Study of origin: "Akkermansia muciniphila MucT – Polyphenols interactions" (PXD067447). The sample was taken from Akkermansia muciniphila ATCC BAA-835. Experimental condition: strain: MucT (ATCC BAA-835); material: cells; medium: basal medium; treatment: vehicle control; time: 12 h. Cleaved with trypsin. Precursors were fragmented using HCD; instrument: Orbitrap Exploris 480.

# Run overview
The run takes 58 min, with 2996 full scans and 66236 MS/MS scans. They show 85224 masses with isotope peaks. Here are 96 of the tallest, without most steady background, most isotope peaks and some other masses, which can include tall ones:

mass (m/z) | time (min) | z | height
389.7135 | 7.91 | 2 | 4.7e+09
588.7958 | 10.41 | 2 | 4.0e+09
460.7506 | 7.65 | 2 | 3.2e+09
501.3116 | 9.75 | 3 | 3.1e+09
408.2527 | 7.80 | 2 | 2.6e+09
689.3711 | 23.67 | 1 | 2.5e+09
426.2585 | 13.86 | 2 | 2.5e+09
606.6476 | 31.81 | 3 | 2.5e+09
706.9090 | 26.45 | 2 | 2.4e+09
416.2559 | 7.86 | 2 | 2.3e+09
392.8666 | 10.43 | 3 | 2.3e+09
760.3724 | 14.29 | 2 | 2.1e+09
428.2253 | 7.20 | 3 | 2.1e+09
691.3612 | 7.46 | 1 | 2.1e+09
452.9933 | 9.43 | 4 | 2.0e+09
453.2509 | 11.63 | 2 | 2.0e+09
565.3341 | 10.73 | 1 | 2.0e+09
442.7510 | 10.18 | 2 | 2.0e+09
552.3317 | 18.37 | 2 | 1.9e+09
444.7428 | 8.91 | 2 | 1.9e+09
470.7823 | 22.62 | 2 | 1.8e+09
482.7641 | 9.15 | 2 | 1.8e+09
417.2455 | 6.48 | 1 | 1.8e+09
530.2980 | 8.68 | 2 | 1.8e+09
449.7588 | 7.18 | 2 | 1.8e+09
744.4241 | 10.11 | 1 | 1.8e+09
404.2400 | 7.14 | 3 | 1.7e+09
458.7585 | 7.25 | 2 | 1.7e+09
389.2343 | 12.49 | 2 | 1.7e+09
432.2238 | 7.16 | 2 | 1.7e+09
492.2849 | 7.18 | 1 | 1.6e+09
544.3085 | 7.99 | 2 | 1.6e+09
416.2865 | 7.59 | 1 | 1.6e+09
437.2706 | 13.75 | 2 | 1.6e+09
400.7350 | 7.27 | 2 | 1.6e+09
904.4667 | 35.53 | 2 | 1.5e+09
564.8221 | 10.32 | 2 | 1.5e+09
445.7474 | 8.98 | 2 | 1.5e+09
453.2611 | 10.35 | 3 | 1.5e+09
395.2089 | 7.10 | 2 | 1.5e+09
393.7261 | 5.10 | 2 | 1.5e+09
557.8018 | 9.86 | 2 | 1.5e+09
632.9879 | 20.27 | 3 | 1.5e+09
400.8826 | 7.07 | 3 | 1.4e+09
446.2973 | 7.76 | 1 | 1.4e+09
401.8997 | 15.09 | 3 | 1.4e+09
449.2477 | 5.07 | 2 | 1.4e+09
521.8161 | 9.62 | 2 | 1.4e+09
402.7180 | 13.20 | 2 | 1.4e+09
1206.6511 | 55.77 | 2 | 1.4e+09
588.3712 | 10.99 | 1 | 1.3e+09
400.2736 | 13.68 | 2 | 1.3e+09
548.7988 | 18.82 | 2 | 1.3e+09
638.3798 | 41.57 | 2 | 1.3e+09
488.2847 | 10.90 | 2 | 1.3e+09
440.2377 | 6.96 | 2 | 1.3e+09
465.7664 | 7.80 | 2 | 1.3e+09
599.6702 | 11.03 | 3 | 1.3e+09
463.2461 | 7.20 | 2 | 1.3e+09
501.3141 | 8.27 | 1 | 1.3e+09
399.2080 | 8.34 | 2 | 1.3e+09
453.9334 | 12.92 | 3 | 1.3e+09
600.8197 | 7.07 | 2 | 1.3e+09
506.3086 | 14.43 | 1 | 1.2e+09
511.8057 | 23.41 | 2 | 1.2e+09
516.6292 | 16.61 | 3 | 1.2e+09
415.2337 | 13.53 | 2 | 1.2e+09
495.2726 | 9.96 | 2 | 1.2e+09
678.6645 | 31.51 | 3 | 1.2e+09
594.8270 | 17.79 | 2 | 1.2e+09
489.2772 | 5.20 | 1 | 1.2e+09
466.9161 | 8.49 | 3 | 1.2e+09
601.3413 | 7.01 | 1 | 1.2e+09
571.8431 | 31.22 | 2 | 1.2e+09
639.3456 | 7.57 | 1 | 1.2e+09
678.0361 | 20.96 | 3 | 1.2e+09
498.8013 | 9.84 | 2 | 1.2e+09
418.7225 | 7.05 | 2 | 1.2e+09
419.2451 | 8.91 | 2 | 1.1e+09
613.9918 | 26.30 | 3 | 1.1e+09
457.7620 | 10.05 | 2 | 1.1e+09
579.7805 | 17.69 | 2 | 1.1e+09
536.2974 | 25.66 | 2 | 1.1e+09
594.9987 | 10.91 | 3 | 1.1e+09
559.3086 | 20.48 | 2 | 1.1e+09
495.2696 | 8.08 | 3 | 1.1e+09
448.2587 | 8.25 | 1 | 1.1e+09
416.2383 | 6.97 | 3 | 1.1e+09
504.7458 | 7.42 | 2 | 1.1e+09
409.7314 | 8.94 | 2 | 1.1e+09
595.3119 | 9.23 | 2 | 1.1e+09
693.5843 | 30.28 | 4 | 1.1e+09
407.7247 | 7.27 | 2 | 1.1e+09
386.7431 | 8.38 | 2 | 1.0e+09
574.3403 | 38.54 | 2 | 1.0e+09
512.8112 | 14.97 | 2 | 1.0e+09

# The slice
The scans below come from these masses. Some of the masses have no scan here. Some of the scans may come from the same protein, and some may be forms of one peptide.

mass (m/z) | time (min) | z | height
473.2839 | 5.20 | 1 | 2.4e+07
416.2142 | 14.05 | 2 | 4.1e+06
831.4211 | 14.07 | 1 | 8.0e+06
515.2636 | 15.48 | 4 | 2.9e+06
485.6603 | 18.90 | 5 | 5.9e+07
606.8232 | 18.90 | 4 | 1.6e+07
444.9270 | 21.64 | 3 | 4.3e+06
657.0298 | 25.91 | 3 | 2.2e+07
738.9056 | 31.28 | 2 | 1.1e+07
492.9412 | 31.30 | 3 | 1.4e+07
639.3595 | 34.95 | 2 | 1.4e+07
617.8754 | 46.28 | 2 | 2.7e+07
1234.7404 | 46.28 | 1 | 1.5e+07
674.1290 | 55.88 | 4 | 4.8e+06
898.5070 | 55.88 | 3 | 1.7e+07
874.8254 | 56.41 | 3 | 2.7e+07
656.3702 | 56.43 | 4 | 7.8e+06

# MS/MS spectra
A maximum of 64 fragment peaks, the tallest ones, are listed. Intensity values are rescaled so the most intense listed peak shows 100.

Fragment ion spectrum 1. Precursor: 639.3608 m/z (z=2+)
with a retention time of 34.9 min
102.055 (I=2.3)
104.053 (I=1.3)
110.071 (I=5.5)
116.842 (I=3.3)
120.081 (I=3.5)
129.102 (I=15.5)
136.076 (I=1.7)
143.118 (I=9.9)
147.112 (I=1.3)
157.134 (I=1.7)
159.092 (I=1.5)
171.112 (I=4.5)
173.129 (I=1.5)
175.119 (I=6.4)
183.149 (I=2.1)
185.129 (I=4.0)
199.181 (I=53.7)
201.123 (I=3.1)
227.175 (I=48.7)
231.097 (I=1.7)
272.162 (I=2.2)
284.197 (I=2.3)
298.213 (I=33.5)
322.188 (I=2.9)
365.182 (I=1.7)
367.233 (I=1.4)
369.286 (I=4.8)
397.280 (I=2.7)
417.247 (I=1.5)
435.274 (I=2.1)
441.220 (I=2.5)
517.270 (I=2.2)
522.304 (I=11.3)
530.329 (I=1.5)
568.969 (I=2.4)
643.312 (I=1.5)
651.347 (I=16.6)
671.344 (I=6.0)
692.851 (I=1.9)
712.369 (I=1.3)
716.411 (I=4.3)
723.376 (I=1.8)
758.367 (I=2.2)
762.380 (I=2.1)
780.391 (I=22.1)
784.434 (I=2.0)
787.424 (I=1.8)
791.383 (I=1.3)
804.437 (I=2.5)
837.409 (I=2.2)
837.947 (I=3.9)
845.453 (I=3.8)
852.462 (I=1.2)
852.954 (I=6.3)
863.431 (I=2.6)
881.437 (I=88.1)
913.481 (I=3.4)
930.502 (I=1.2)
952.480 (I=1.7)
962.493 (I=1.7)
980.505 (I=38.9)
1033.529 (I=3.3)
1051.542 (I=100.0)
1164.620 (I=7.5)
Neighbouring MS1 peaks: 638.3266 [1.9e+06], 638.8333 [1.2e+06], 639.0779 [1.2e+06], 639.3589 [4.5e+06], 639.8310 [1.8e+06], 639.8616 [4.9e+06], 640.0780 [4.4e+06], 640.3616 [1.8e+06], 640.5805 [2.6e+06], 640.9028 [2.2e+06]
Annotated peaks:
  102.06 imm E
  120.08 imm F
  143.12 int AV-CO
  157.13 int LA-CO
  171.11 int AV
  173.13 int VT-CO
  175.12 y1
  185.13 int LA
  199.18 a2
  201.12 int VT
  227.18 b2
  231.10 int TE
  272.16 int AVT
  284.20 int LAV
  298.21 b3
  322.19 y2
  369.29 a4
  397.28 b4
  435.27 y3
  441.22 y7^2+
  517.27 y9-H2O^2+
  522.30 y4
  651.35 y5
  762.38 y6-H2O
  780.39 y6
  863.43 y7-H2O
  881.44 y7
  962.49 y8-H2O
  980.51 y8
  1033.53 y9-H2O
  1051.54 y9
  1164.62 y10
Candidate sequences:
#1 LLAVTEESLFR: firm
From: Methionine aminopeptidase (map, B2UQN2)
Likely also present: RLTNADLEKMVDTSHEWIIER, 4+, precursor 639.83. Ions: y3 417.25, y4 530.33, b6 671.34, y5 716.41, b7 784.43, y6 845.45

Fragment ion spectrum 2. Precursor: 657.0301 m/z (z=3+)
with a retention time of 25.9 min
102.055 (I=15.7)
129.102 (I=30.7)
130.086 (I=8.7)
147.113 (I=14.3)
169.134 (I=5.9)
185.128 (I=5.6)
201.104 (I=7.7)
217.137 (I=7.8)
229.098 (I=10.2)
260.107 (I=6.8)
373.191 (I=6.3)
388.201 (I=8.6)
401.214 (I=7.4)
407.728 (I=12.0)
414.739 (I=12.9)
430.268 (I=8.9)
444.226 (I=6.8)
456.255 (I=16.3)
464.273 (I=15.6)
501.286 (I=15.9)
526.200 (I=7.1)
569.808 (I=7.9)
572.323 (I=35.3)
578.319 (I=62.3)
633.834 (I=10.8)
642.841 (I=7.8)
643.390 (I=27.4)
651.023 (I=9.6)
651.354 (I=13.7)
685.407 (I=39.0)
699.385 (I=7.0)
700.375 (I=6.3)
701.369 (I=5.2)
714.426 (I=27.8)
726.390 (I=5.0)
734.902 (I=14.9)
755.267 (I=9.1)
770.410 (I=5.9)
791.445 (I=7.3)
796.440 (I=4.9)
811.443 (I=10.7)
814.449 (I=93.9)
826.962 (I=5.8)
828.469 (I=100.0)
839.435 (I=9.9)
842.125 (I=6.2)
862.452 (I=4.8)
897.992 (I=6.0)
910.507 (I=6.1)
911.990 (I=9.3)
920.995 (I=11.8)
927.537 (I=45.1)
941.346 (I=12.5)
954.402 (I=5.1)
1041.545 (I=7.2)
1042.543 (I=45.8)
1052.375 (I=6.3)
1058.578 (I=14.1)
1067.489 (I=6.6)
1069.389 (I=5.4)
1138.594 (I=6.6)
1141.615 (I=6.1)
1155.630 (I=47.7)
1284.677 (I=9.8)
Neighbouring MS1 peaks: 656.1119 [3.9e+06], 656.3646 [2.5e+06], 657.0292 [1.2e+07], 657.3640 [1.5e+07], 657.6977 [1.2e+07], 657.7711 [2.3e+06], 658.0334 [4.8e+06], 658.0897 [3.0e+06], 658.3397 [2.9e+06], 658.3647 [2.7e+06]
Annotated peaks:
  102.06 imm E
  129.10 y1-H2O
  130.09 y1-NH3
  147.11 y1
  185.13 int AL
  260.11 int GMA
  373.19 int GMAL
  388.20 b4
  407.73 b8^2+
  414.74 y8^2+
  430.27 y4
  456.26 b9^2+
  464.27 y9^2+
  501.29 b5
  569.81 y11-NH3^2+
  572.32 b6
  578.32 y11^2+
  633.83 y12-H2O^2+
  642.84 y12^2+
  643.39 y6
  651.02 parent-H2O^3+
  651.35 parent-NH3^3+
  685.41 b7
  699.39 y13^2+
  714.43 y7
  726.39 y14-NH3^2+
  734.90 y14^2+
  770.41 b15^2+
  791.45 y15^2+
  796.44 b8-H2O
  811.44 y8-NH3
  814.45 b8
  826.96 y16^2+
  828.47 y8
  862.45 b17^2+
  910.51 y9-NH3
  911.99 b18^2+
  921.00 y18^2+
  927.54 y9
  1041.55 y10-NH3
  1042.54 b10
  1058.58 y10
  1138.59 y11-NH3
  1141.62 b11
  1155.63 y11
  1284.68 y12
Candidate sequences:
#1 KGMALAIEPMVNAGRPSVK: firm
From: Methionine aminopeptidase (map, B2UQN2)

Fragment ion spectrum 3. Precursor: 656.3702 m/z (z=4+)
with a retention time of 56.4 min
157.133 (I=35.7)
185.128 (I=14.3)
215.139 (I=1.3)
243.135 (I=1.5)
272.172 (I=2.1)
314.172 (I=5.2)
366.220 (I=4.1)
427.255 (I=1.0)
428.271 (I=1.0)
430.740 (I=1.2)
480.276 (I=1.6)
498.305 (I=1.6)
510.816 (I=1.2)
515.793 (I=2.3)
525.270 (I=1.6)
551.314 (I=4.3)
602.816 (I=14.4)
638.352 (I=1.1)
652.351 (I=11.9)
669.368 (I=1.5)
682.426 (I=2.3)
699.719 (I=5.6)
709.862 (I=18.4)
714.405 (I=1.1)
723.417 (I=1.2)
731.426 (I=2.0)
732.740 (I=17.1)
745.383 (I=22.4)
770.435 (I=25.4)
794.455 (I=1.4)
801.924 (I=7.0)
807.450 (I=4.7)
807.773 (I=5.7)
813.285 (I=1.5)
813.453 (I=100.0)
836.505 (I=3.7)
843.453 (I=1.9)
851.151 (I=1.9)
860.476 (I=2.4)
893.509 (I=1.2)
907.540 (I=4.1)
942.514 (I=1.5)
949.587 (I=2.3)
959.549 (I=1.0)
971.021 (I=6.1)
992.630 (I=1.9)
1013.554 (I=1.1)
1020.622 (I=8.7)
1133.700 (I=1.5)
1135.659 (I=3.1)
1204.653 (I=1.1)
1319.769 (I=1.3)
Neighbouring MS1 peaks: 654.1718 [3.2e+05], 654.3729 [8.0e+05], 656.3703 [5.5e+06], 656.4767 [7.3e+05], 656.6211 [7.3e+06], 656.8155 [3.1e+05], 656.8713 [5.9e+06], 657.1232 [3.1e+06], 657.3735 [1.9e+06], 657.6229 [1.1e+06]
Annotated peaks:
  157.13 a2
  185.13 b2
  215.14 int IE-CO
  243.14 int IE
  272.17 y2
  314.17 b3
  366.22 y6^2+
  427.26 b4
  428.27 y3
  430.74 y7^2+
  480.28 y8^2+
  498.31 int ELVR
  510.82 b10^2+
  515.79 y9^2+
  551.31 y10^2+
  602.82 y11^2+
  652.35 y12^2+
  682.43 b6
  699.72 y20^3+
  709.86 y13^2+
  714.41 y6-NH3
  731.43 y6
  732.74 y21^3+
  745.38 y14^2+
  770.44 y22^3+
  801.92 y15^2+
  813.45 y23^3+
  836.51 b8
  843.45 y7-NH3
  851.15 y24^3+
  860.48 y7
  907.54 b9
  942.51 y8-NH3
  959.55 y8
  971.02 y19^2+
  992.63 a10
  1013.55 y9-NH3
  1020.62 b10
  1133.70 b11
  1319.77 b13
Candidate sequences:
#1 AIELVRPGALLADVCAAVEGFVRPR: firm
From: Methionine aminopeptidase (map, B2UQN2)

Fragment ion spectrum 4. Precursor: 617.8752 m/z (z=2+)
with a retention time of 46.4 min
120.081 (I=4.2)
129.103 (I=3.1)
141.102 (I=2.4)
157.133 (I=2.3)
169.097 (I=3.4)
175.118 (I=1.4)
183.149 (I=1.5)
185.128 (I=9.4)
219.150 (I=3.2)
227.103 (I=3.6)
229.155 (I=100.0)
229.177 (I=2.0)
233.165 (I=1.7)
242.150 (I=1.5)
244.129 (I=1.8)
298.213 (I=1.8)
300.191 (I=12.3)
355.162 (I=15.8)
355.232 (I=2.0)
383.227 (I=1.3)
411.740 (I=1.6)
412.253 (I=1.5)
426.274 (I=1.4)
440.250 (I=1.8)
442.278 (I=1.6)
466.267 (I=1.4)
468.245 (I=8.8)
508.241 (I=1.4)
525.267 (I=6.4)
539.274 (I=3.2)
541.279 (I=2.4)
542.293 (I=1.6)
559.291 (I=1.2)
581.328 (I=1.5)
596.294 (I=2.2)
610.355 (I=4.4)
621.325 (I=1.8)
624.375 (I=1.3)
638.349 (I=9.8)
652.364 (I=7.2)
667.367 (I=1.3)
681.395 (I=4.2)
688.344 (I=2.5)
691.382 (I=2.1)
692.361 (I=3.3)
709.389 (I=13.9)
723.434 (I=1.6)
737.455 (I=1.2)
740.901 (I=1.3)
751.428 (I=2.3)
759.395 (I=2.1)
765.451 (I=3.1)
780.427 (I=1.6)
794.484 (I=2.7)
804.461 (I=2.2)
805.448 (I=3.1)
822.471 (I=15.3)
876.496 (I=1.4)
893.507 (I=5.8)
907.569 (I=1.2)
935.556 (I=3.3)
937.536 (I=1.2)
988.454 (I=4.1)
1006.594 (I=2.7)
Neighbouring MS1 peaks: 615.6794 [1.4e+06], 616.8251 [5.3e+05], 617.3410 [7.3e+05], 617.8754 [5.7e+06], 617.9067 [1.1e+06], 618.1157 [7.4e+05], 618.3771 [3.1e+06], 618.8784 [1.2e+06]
Annotated peaks:
  141.10 int AP-CO
  157.13 a2
  169.10 int AP
  185.13 b2
  227.10 int PE
  229.16 y2
  242.15 int QL
  298.21 b3
  300.19 y3
  355.16 int PEQ
  355.23 int LGIA
  412.25 int QLGI
  468.25 int LPEQ
  525.27 int PEQLG
  624.38 a6
  638.35 int PEQLGI
  652.36 b6
  737.46 a7
  765.45 b7
  804.46 b8-H2O
  805.45 b8-NH3
  822.47 b8
  935.56 b9
  937.54 y9
  1006.59 b10
Candidate sequences:
#1 IALPEQLGIAPL: firm
From: Methionine aminopeptidase (map, B2UQN2)

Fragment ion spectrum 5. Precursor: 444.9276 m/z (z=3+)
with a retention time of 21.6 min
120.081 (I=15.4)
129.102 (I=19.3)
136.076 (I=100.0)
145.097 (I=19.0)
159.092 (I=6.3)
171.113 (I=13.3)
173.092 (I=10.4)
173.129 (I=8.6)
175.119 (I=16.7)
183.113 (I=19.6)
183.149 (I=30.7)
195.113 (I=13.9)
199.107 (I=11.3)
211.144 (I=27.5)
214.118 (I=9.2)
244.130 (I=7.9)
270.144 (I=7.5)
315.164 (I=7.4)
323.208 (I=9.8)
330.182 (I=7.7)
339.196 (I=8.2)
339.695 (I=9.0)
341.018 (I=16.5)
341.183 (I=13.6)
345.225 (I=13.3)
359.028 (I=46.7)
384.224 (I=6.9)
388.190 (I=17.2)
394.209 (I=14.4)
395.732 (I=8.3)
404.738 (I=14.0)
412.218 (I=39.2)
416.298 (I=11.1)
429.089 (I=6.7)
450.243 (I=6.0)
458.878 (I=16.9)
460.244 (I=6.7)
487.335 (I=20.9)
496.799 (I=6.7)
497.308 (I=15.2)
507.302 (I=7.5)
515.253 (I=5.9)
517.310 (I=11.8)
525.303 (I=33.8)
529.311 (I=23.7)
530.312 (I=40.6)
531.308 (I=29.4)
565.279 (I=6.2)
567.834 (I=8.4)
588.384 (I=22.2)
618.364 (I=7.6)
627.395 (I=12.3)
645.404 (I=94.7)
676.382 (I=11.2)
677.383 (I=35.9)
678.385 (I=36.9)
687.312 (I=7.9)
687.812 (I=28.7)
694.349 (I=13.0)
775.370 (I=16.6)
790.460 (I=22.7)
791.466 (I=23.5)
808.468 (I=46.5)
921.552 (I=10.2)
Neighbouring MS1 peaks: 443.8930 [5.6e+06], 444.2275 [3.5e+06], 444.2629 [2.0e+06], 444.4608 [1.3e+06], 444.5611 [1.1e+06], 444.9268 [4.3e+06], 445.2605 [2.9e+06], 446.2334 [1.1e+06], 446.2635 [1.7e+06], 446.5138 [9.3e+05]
Annotated peaks: nothing assigned
Candidate sequences: no peptide assigned

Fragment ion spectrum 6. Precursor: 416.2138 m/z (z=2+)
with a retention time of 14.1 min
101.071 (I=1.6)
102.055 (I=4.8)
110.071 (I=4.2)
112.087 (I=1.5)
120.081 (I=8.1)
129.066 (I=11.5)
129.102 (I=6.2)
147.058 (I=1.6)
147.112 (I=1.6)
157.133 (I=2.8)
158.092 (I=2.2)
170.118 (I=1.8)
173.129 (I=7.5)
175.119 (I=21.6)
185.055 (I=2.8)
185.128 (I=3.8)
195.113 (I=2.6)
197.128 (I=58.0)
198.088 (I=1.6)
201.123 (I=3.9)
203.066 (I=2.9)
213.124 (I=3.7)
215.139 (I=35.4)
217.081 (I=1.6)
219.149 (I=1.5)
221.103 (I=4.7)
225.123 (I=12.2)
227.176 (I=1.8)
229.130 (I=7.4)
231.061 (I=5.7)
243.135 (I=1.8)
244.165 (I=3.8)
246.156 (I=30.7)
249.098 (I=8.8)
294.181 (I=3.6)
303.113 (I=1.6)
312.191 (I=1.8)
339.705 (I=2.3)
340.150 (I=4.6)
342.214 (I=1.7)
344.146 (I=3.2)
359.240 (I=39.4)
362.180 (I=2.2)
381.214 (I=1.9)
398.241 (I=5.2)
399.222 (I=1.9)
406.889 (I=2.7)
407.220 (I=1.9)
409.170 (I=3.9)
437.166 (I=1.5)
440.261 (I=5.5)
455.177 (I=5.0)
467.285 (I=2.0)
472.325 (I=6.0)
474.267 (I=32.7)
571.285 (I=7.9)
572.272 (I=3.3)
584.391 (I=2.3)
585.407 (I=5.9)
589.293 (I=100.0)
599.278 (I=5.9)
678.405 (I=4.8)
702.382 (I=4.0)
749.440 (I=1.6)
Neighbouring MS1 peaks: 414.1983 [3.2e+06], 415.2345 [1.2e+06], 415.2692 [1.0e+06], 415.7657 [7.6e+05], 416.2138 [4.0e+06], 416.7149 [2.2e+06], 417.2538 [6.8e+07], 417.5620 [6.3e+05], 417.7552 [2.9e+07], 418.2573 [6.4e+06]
Annotated peaks:
  102.06 a1
  112.09 imm R-NH3
  157.13 int IA-CO
  158.09 y1-NH3
  175.12 y1
  185.13 int IA
  203.07 int DD-CO
  215.14 a2
  225.12 b2-H2O
  229.13 y2-NH3
  231.06 int DD
  243.14 b2
  246.16 y2
  340.15 b3-H2O
  342.21 y3-NH3
  344.15 int IDD
  359.24 y3
  455.18 b4-H2O
  474.27 y4
  571.29 y5-H2O
  572.27 y5-NH3
  589.29 y5
  702.38 y6
Candidate sequences:
#1 EIDDIAR: firm
From: Methionine aminopeptidase (map, B2UQN2)

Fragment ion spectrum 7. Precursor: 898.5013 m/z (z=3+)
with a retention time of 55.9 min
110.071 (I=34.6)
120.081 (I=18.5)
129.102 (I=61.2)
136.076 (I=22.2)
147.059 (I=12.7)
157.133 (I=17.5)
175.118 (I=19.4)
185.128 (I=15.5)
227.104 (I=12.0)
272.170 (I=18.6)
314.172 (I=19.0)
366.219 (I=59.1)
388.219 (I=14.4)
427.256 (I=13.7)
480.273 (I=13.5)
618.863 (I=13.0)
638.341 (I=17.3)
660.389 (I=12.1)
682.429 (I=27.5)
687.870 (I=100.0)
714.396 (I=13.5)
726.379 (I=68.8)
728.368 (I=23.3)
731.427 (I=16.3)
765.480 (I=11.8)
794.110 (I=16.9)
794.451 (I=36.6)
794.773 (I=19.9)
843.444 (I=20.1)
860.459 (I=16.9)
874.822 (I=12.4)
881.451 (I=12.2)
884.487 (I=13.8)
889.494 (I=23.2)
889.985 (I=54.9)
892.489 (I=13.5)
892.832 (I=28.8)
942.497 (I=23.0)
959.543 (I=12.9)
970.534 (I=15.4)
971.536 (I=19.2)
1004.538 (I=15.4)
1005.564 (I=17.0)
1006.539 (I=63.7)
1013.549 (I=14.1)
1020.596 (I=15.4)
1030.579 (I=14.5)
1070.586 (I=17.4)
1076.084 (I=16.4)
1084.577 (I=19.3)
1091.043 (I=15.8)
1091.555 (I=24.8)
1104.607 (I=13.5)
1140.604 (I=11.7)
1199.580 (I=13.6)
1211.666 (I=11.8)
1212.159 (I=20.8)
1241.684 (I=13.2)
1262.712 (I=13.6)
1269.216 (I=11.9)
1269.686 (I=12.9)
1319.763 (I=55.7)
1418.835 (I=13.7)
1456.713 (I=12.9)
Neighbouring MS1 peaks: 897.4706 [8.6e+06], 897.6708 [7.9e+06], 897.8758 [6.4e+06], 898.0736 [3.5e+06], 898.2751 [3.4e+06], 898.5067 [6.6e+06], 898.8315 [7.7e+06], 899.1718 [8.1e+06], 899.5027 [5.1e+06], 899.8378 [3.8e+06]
Compared with scan 3, this peptide measures about 71.03 Da heavier. The peaks in common include that scan's b6, b13, y2, y6, y6^2+, y7, y8 and y8^2+. Moved by the same mass, divided by the ion's charge: that scan's y11^2+ to 638.34, y12^2+ to 687.87, y19^2+ to 1006.54, y22^3+ to 794.11, y24^3+ to 874.82.
Annotated peaks:
  120.08 imm F
  157.13 a2
  175.12 y1
  185.13 b2
  272.17 y2
  314.17 b3
  366.22 y6^2+
  427.26 b4
  480.27 y8^2+
  638.34 y11^2+
  660.39 b13^2+
  682.43 b6
  687.87 y12^2+
  714.40 y6-NH3
  731.43 y6
  794.11 y22^3+
  794.45 y22^3+ iso1
  843.44 y7-NH3
  860.46 y7
  874.82 y24^3+
  892.49 parent-H2O^3+
  892.83 parent-NH3^3+
  959.54 y8
  1006.54 y19^2+
  1013.55 y9-NH3
  1030.58 y9
  1076.08 y20-NH3^2+
  1084.58 y20^2+
  1211.67 b23^2+
  1212.16 b23^2+ iso1
  1319.76 b13
  1418.84 b14
Candidate sequences:
#1 AIELVRPGALLADVC[Propionamide]AAVEGFVRPR: fair
From: Methionine aminopeptidase (map, B2UQN2), if the peptide is right

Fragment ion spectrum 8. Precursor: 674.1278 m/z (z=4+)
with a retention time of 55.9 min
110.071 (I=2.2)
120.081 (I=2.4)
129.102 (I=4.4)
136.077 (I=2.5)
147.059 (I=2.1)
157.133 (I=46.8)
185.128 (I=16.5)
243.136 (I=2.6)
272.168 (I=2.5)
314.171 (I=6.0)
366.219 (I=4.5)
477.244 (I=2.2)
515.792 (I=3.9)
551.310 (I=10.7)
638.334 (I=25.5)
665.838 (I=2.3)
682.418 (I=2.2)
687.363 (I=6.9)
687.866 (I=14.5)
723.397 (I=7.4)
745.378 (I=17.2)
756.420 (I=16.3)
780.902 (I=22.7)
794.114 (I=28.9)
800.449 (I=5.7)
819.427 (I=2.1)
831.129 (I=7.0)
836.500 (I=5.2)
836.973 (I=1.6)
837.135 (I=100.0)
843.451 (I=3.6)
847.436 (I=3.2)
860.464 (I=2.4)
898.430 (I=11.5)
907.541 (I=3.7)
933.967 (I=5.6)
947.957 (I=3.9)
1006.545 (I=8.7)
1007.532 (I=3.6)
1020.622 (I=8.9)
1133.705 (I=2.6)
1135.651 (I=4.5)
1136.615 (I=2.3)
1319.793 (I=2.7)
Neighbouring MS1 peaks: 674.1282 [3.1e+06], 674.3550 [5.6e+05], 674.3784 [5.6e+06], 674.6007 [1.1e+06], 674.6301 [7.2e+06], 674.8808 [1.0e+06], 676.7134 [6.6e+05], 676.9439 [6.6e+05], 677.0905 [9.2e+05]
Compared with scan 3, this peptide measures about 71.03 Da heavier. Recurring here: that scan's b9, b10, b11, y2, y6^2+, y7, y9^2+ and y10^2+. Moved by the same mass, divided by the ion's charge: scan 3's y11^2+ to 638.33, y12^2+ to 687.87, y13^2+ to 745.38, y14^2+ to 780.90, y19^2+ to 1006.55.
Annotated peaks:
  120.08 imm F
  157.13 a2
  185.13 b2
  243.14 int IE
  272.17 y2
  314.17 b3
  366.22 y6^2+
  515.79 y9^2+
  551.31 y10^2+
  638.33 y11^2+
  682.42 b6
  687.87 y12^2+
  723.40 y20^3+
  745.38 y13^2+
  756.42 y21^3+
  780.90 y14^2+
  794.11 y22^3+
  836.50 b8
  837.14 y23^3+
  843.45 y7-NH3
  860.46 y7
  907.54 b9
  1006.55 y19^2+
  1020.62 b10
  1133.71 b11
Candidate sequences:
#1 AIELVRPGALLADVC[Propionamide]AAVEGFVRPR: fair
From: Methionine aminopeptidase (map, B2UQN2), if the peptide is right

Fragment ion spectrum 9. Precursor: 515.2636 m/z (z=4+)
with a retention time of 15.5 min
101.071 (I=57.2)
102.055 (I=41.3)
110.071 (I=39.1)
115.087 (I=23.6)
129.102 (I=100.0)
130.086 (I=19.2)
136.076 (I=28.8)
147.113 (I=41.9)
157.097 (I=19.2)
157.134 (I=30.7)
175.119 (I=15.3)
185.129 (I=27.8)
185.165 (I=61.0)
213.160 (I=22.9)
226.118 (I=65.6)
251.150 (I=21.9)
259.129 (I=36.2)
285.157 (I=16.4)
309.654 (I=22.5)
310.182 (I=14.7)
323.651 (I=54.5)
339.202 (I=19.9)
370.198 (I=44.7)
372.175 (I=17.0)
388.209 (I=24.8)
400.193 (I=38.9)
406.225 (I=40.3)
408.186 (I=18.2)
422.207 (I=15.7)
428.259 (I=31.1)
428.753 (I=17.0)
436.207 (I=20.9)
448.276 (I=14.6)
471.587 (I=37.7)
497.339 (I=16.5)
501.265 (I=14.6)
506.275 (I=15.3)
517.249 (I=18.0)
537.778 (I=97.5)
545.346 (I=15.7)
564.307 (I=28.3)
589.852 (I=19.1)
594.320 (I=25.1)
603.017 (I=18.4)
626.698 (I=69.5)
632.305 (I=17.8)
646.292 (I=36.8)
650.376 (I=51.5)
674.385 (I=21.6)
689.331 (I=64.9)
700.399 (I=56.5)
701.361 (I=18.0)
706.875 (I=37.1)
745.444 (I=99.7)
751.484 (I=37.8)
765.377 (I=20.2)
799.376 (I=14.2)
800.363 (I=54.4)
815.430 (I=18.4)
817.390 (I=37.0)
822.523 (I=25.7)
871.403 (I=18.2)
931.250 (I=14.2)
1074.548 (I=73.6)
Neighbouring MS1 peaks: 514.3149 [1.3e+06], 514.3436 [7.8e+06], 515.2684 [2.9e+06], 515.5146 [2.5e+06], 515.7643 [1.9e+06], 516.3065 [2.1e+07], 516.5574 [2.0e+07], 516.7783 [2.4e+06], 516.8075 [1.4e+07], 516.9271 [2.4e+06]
Annotated peaks:
  101.07 imm Q
  102.06 imm E
  110.07 imm H
  129.10 y1-H2O
  130.09 y1-NH3
  136.08 imm Y
  147.11 y1
  251.15 b2
  259.13 b4^2+
  323.65 b5^2+
  339.20 int PQI
  370.20 b3-H2O
  372.18 b6^2+
  388.21 b3
  436.21 b7^2+
  471.59 y11^3+
  517.25 b4
  537.78 y8^2+
  594.32 y9^2+
  646.29 b5
  706.88 y11^2+
  765.38 int PNYRPH
  871.40 b7
  1074.55 y8
Candidate sequences:
#1 HLHEEPQIPNYRPHYK: firm
From: Methionine aminopeptidase (map, B2UQN2)

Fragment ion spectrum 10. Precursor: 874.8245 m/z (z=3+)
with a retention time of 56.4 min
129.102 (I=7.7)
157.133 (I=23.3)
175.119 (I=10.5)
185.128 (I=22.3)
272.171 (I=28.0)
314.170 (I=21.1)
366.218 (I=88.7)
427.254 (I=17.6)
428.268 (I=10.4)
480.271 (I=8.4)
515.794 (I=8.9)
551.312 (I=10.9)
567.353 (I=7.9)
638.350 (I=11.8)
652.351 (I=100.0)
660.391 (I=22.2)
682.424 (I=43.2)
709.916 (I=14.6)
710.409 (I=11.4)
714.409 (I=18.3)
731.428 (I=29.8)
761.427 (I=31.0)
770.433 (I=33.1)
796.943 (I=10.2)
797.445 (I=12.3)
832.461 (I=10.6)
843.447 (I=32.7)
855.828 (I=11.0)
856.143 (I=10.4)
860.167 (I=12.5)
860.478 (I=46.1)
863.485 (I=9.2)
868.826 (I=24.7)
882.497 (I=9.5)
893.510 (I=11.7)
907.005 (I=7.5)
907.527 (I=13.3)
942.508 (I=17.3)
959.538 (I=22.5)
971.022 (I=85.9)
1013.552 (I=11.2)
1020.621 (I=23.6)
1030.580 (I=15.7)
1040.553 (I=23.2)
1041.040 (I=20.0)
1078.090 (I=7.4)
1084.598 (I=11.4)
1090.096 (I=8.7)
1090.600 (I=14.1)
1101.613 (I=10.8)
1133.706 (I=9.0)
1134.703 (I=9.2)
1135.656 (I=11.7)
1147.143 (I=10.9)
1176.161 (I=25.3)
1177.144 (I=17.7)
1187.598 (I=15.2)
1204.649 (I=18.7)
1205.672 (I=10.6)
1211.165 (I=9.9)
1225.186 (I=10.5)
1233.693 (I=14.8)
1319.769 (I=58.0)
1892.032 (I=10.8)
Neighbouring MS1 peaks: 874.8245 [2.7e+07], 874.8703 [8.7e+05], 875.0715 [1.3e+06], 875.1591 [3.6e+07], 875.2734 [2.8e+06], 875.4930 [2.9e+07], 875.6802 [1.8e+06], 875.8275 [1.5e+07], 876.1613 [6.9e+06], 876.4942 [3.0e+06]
Same neutral mass as scan 3, at another charge and at about the same time. Recurring here: that scan's y7, y8, y8^2+, y9^2+, y10^2+, y12^2+, y19^2+ and y22^3+.
Annotated peaks:
  157.13 a2
  175.12 y1
  185.13 b2
  272.17 y2
  314.17 b3
  366.22 y6^2+
  427.25 b4
  428.27 y3
  480.27 y8^2+
  515.79 y9^2+
  551.31 y10^2+
  567.35 b11^2+
  652.35 y12^2+
  660.39 b13^2+
  682.42 b6
  709.92 b14^2+
  714.41 y6-NH3
  731.43 y6
  761.43 b15^2+
  770.43 y22^3+
  796.94 b16^2+
  797.45 b16^2+ iso1
  832.46 b17^2+
  843.45 y7-NH3
  860.48 y7
  868.83 parent-H2O^3+
  907.53 b9
  942.51 y8-NH3
  959.54 y8
  971.02 y19^2+
  1013.55 y9-NH3
  1020.62 b10
  1030.58 y9
  1040.55 y20-NH3^2+
  1084.60 y10-NH3
  1090.10 y21-NH3^2+
  1090.60 y21-NH3^2+ iso1
  1101.61 y10
  1133.71 b11
  1134.70 b11 iso1
  1176.16 b23^2+
  1187.60 y11-NH3
  1211.17 y23-NH3^2+
  1319.77 b13
  1892.03 b19
Candidate sequences:
#1 AIELVRPGALLADVCAAVEGFVRPR: firm
From: Methionine aminopeptidase (map, B2UQN2)

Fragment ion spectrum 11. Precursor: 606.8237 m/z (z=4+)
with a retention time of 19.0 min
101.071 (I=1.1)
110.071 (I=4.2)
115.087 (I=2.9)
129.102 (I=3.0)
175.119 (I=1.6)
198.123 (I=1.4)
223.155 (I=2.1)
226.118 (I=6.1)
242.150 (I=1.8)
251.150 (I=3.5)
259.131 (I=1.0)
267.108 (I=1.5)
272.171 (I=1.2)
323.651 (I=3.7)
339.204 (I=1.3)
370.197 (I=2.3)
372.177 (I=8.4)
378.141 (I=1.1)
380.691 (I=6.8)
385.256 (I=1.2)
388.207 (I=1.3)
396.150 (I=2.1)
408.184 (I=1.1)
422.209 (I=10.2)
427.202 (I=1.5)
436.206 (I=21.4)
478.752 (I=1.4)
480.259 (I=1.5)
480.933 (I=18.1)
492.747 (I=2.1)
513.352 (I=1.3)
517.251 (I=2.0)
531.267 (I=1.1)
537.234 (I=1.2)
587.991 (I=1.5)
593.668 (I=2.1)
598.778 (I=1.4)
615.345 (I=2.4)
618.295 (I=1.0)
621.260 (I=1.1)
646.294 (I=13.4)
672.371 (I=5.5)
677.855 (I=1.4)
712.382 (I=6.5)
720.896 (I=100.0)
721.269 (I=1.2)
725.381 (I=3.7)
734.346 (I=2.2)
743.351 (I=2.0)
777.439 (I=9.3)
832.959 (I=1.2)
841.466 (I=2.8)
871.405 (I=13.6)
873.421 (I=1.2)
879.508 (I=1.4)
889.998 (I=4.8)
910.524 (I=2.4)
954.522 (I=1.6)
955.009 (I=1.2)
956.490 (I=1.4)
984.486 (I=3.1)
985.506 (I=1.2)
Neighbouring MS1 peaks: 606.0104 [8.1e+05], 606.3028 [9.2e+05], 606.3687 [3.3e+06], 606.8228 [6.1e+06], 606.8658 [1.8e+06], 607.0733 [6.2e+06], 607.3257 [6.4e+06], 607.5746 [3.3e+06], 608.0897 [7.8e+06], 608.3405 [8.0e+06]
Compared with scan 9, this peptide measures about 366.24 Da heavier. Shared peaks include scan 9's b3, b4, b4^2+, b5, b5^2+, b6^2+, b7 and b7^2+. Moved by the same mass, divided by the ion's charge: scan 9's y1 to 513.35 (y4 here), y8^2+ to 720.90 (y11^2+ here), y9^2+ to 777.44 (y12^2+ here), y11^2+ to 890.00 (y14^2+ here), y11^3+ to 593.67 (y14^3+ here).
Annotated peaks:
  101.07 imm Q
  110.07 imm H
  175.12 y1
  198.12 int PQ-CO
  223.16 a2
  226.12 int PQ
  242.15 int QI
  251.15 b2
  259.13 b4^2+
  267.11 int HE
  272.17 y2
  323.65 b5^2+
  339.20 int PQI
  370.20 b3-H2O
  372.18 b6^2+
  378.14 int HEE-H2O
  385.26 y3
  388.21 b3
  396.15 int HEE
  427.20 b7-H2O^2+
  436.21 b7^2+
  480.93 y11^3+
  492.75 b8^2+
  513.35 y4
  517.25 b4
  531.27 int PNYR
  593.67 y14^3+
  615.35 y9^2+
  618.30 a5
  646.29 b5
  672.37 y10^2+
  712.38 y11-NH3^2+
  720.90 y11^2+
  725.38 y17^3+
  743.35 b6
  777.44 y12^2+
  832.96 y13-NH3^2+
  841.47 y13^2+
  871.41 b7
  890.00 y14^2+
  910.52 y7
  954.52 y15^2+
  956.49 a8
  984.49 b8
Candidate sequences:
#1 HLHEEPQIPNYRPHYKLPR: firm
From: Methionine aminopeptidase (map, B2UQN2)

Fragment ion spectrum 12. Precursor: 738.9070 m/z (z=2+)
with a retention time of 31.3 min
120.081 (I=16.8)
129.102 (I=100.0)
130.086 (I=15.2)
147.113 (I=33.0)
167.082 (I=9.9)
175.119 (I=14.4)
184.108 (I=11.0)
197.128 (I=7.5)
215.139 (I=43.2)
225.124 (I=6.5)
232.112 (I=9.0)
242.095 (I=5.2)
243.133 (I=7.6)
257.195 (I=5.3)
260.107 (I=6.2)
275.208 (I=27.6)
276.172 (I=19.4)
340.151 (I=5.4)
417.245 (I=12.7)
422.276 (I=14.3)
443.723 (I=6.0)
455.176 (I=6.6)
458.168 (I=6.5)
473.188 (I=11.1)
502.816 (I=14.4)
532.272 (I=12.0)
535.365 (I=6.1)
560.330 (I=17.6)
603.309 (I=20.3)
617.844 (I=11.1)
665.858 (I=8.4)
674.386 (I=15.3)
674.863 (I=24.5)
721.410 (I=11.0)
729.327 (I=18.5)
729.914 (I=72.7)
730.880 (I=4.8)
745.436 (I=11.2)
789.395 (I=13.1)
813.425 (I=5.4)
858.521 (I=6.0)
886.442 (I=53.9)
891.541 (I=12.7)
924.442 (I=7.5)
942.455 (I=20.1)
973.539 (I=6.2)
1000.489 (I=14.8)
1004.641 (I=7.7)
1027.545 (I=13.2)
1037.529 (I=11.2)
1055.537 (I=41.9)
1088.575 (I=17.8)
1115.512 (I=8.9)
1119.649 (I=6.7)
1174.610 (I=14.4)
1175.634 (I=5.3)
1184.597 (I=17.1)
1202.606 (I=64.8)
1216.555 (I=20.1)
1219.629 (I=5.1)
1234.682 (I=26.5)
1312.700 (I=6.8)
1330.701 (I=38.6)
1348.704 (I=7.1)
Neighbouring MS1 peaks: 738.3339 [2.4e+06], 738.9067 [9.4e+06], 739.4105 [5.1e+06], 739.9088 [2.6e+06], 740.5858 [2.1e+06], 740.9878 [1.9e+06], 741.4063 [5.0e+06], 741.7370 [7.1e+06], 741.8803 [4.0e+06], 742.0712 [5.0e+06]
Against scan 6, this peptide measures about 645.39 Da heavier. Shared peaks include scan 6's b2. Shifted by that mass: scan 6's y2 to 891.54 (y7 here), y4 to 1119.65 (y9 here), y5 to 1234.68 (y10 here).
Annotated peaks:
  120.08 imm F
  129.10 y1-H2O
  130.09 y1-NH3
  147.11 y1
  215.14 a2
  225.12 b2-H2O
  243.13 b2
  257.20 y2-H2O
  275.21 y2
  276.17 int FK
  340.15 b3-H2O
  422.28 y3
  455.18 b4-H2O
  473.19 b4
  502.82 y8^2+
  535.37 y4
  560.33 y9^2+
  617.84 y10^2+
  665.86 b11^2+
  674.39 y11^2+
  891.54 y7
  924.44 b8-H2O
  942.46 b8
  1027.55 a9
  1037.53 b9-H2O
  1055.54 b9
  1119.65 y9
  1174.61 a10
  1184.60 b10-H2O
  1202.61 b10
  1234.68 y10
  1312.70 b11-H2O
  1330.70 b11
Candidate sequences:
#1 EIDDIAREIFKK: firm
From: Methionine aminopeptidase (map, B2UQN2)
Likely also present: QMTDNPWADIER, 2+, precursor 738.33. Ions: y1 175.12, b2 260.11, y3 417.25, y4 532.27, y5 603.31, y7 886.44, y8 1000.49, y9 1115.51, y10 1216.56

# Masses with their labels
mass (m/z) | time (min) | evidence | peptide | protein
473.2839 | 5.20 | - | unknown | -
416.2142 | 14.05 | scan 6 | EIDDIAR | map
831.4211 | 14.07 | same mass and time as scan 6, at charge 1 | EIDDIAR | map
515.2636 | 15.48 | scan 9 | HLHEEPQIPNYRPHYK | map
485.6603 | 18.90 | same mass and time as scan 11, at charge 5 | HLHEEPQIPNYRPHYKLPR | map
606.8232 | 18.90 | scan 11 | HLHEEPQIPNYRPHYKLPR | map
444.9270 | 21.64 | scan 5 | unknown | -
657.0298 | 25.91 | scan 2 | KGMALAIEPMVNAGRPSVK | map
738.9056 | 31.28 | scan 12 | EIDDIAREIFKK | map
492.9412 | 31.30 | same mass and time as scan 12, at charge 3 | EIDDIAREIFKK | map
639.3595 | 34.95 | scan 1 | LLAVTEESLFR | map
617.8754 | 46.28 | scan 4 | IALPEQLGIAPL | map
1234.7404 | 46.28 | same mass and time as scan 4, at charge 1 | IALPEQLGIAPL | map
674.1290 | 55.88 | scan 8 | AIELVRPGALLADVC[Propionamide]AAVEGFVRPR (uncertain) | map, if the peptide is right
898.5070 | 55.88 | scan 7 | AIELVRPGALLADVC[Propionamide]AAVEGFVRPR (uncertain) | map, if the peptide is right
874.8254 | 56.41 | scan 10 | AIELVRPGALLADVCAAVEGFVRPR | map
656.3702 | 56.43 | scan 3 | AIELVRPGALLADVCAAVEGFVRPR | map

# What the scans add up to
- Scans 1, 2, 3, 4, 6, 9, 10, 11 and 12: 8 peptides of Methionine aminopeptidase (map, B2UQN2). These scans cover residues 42-53, 125-160, 176-194, 197-215 and 254-265 of its 265 residues. Scans 7 and 8 may belong here too.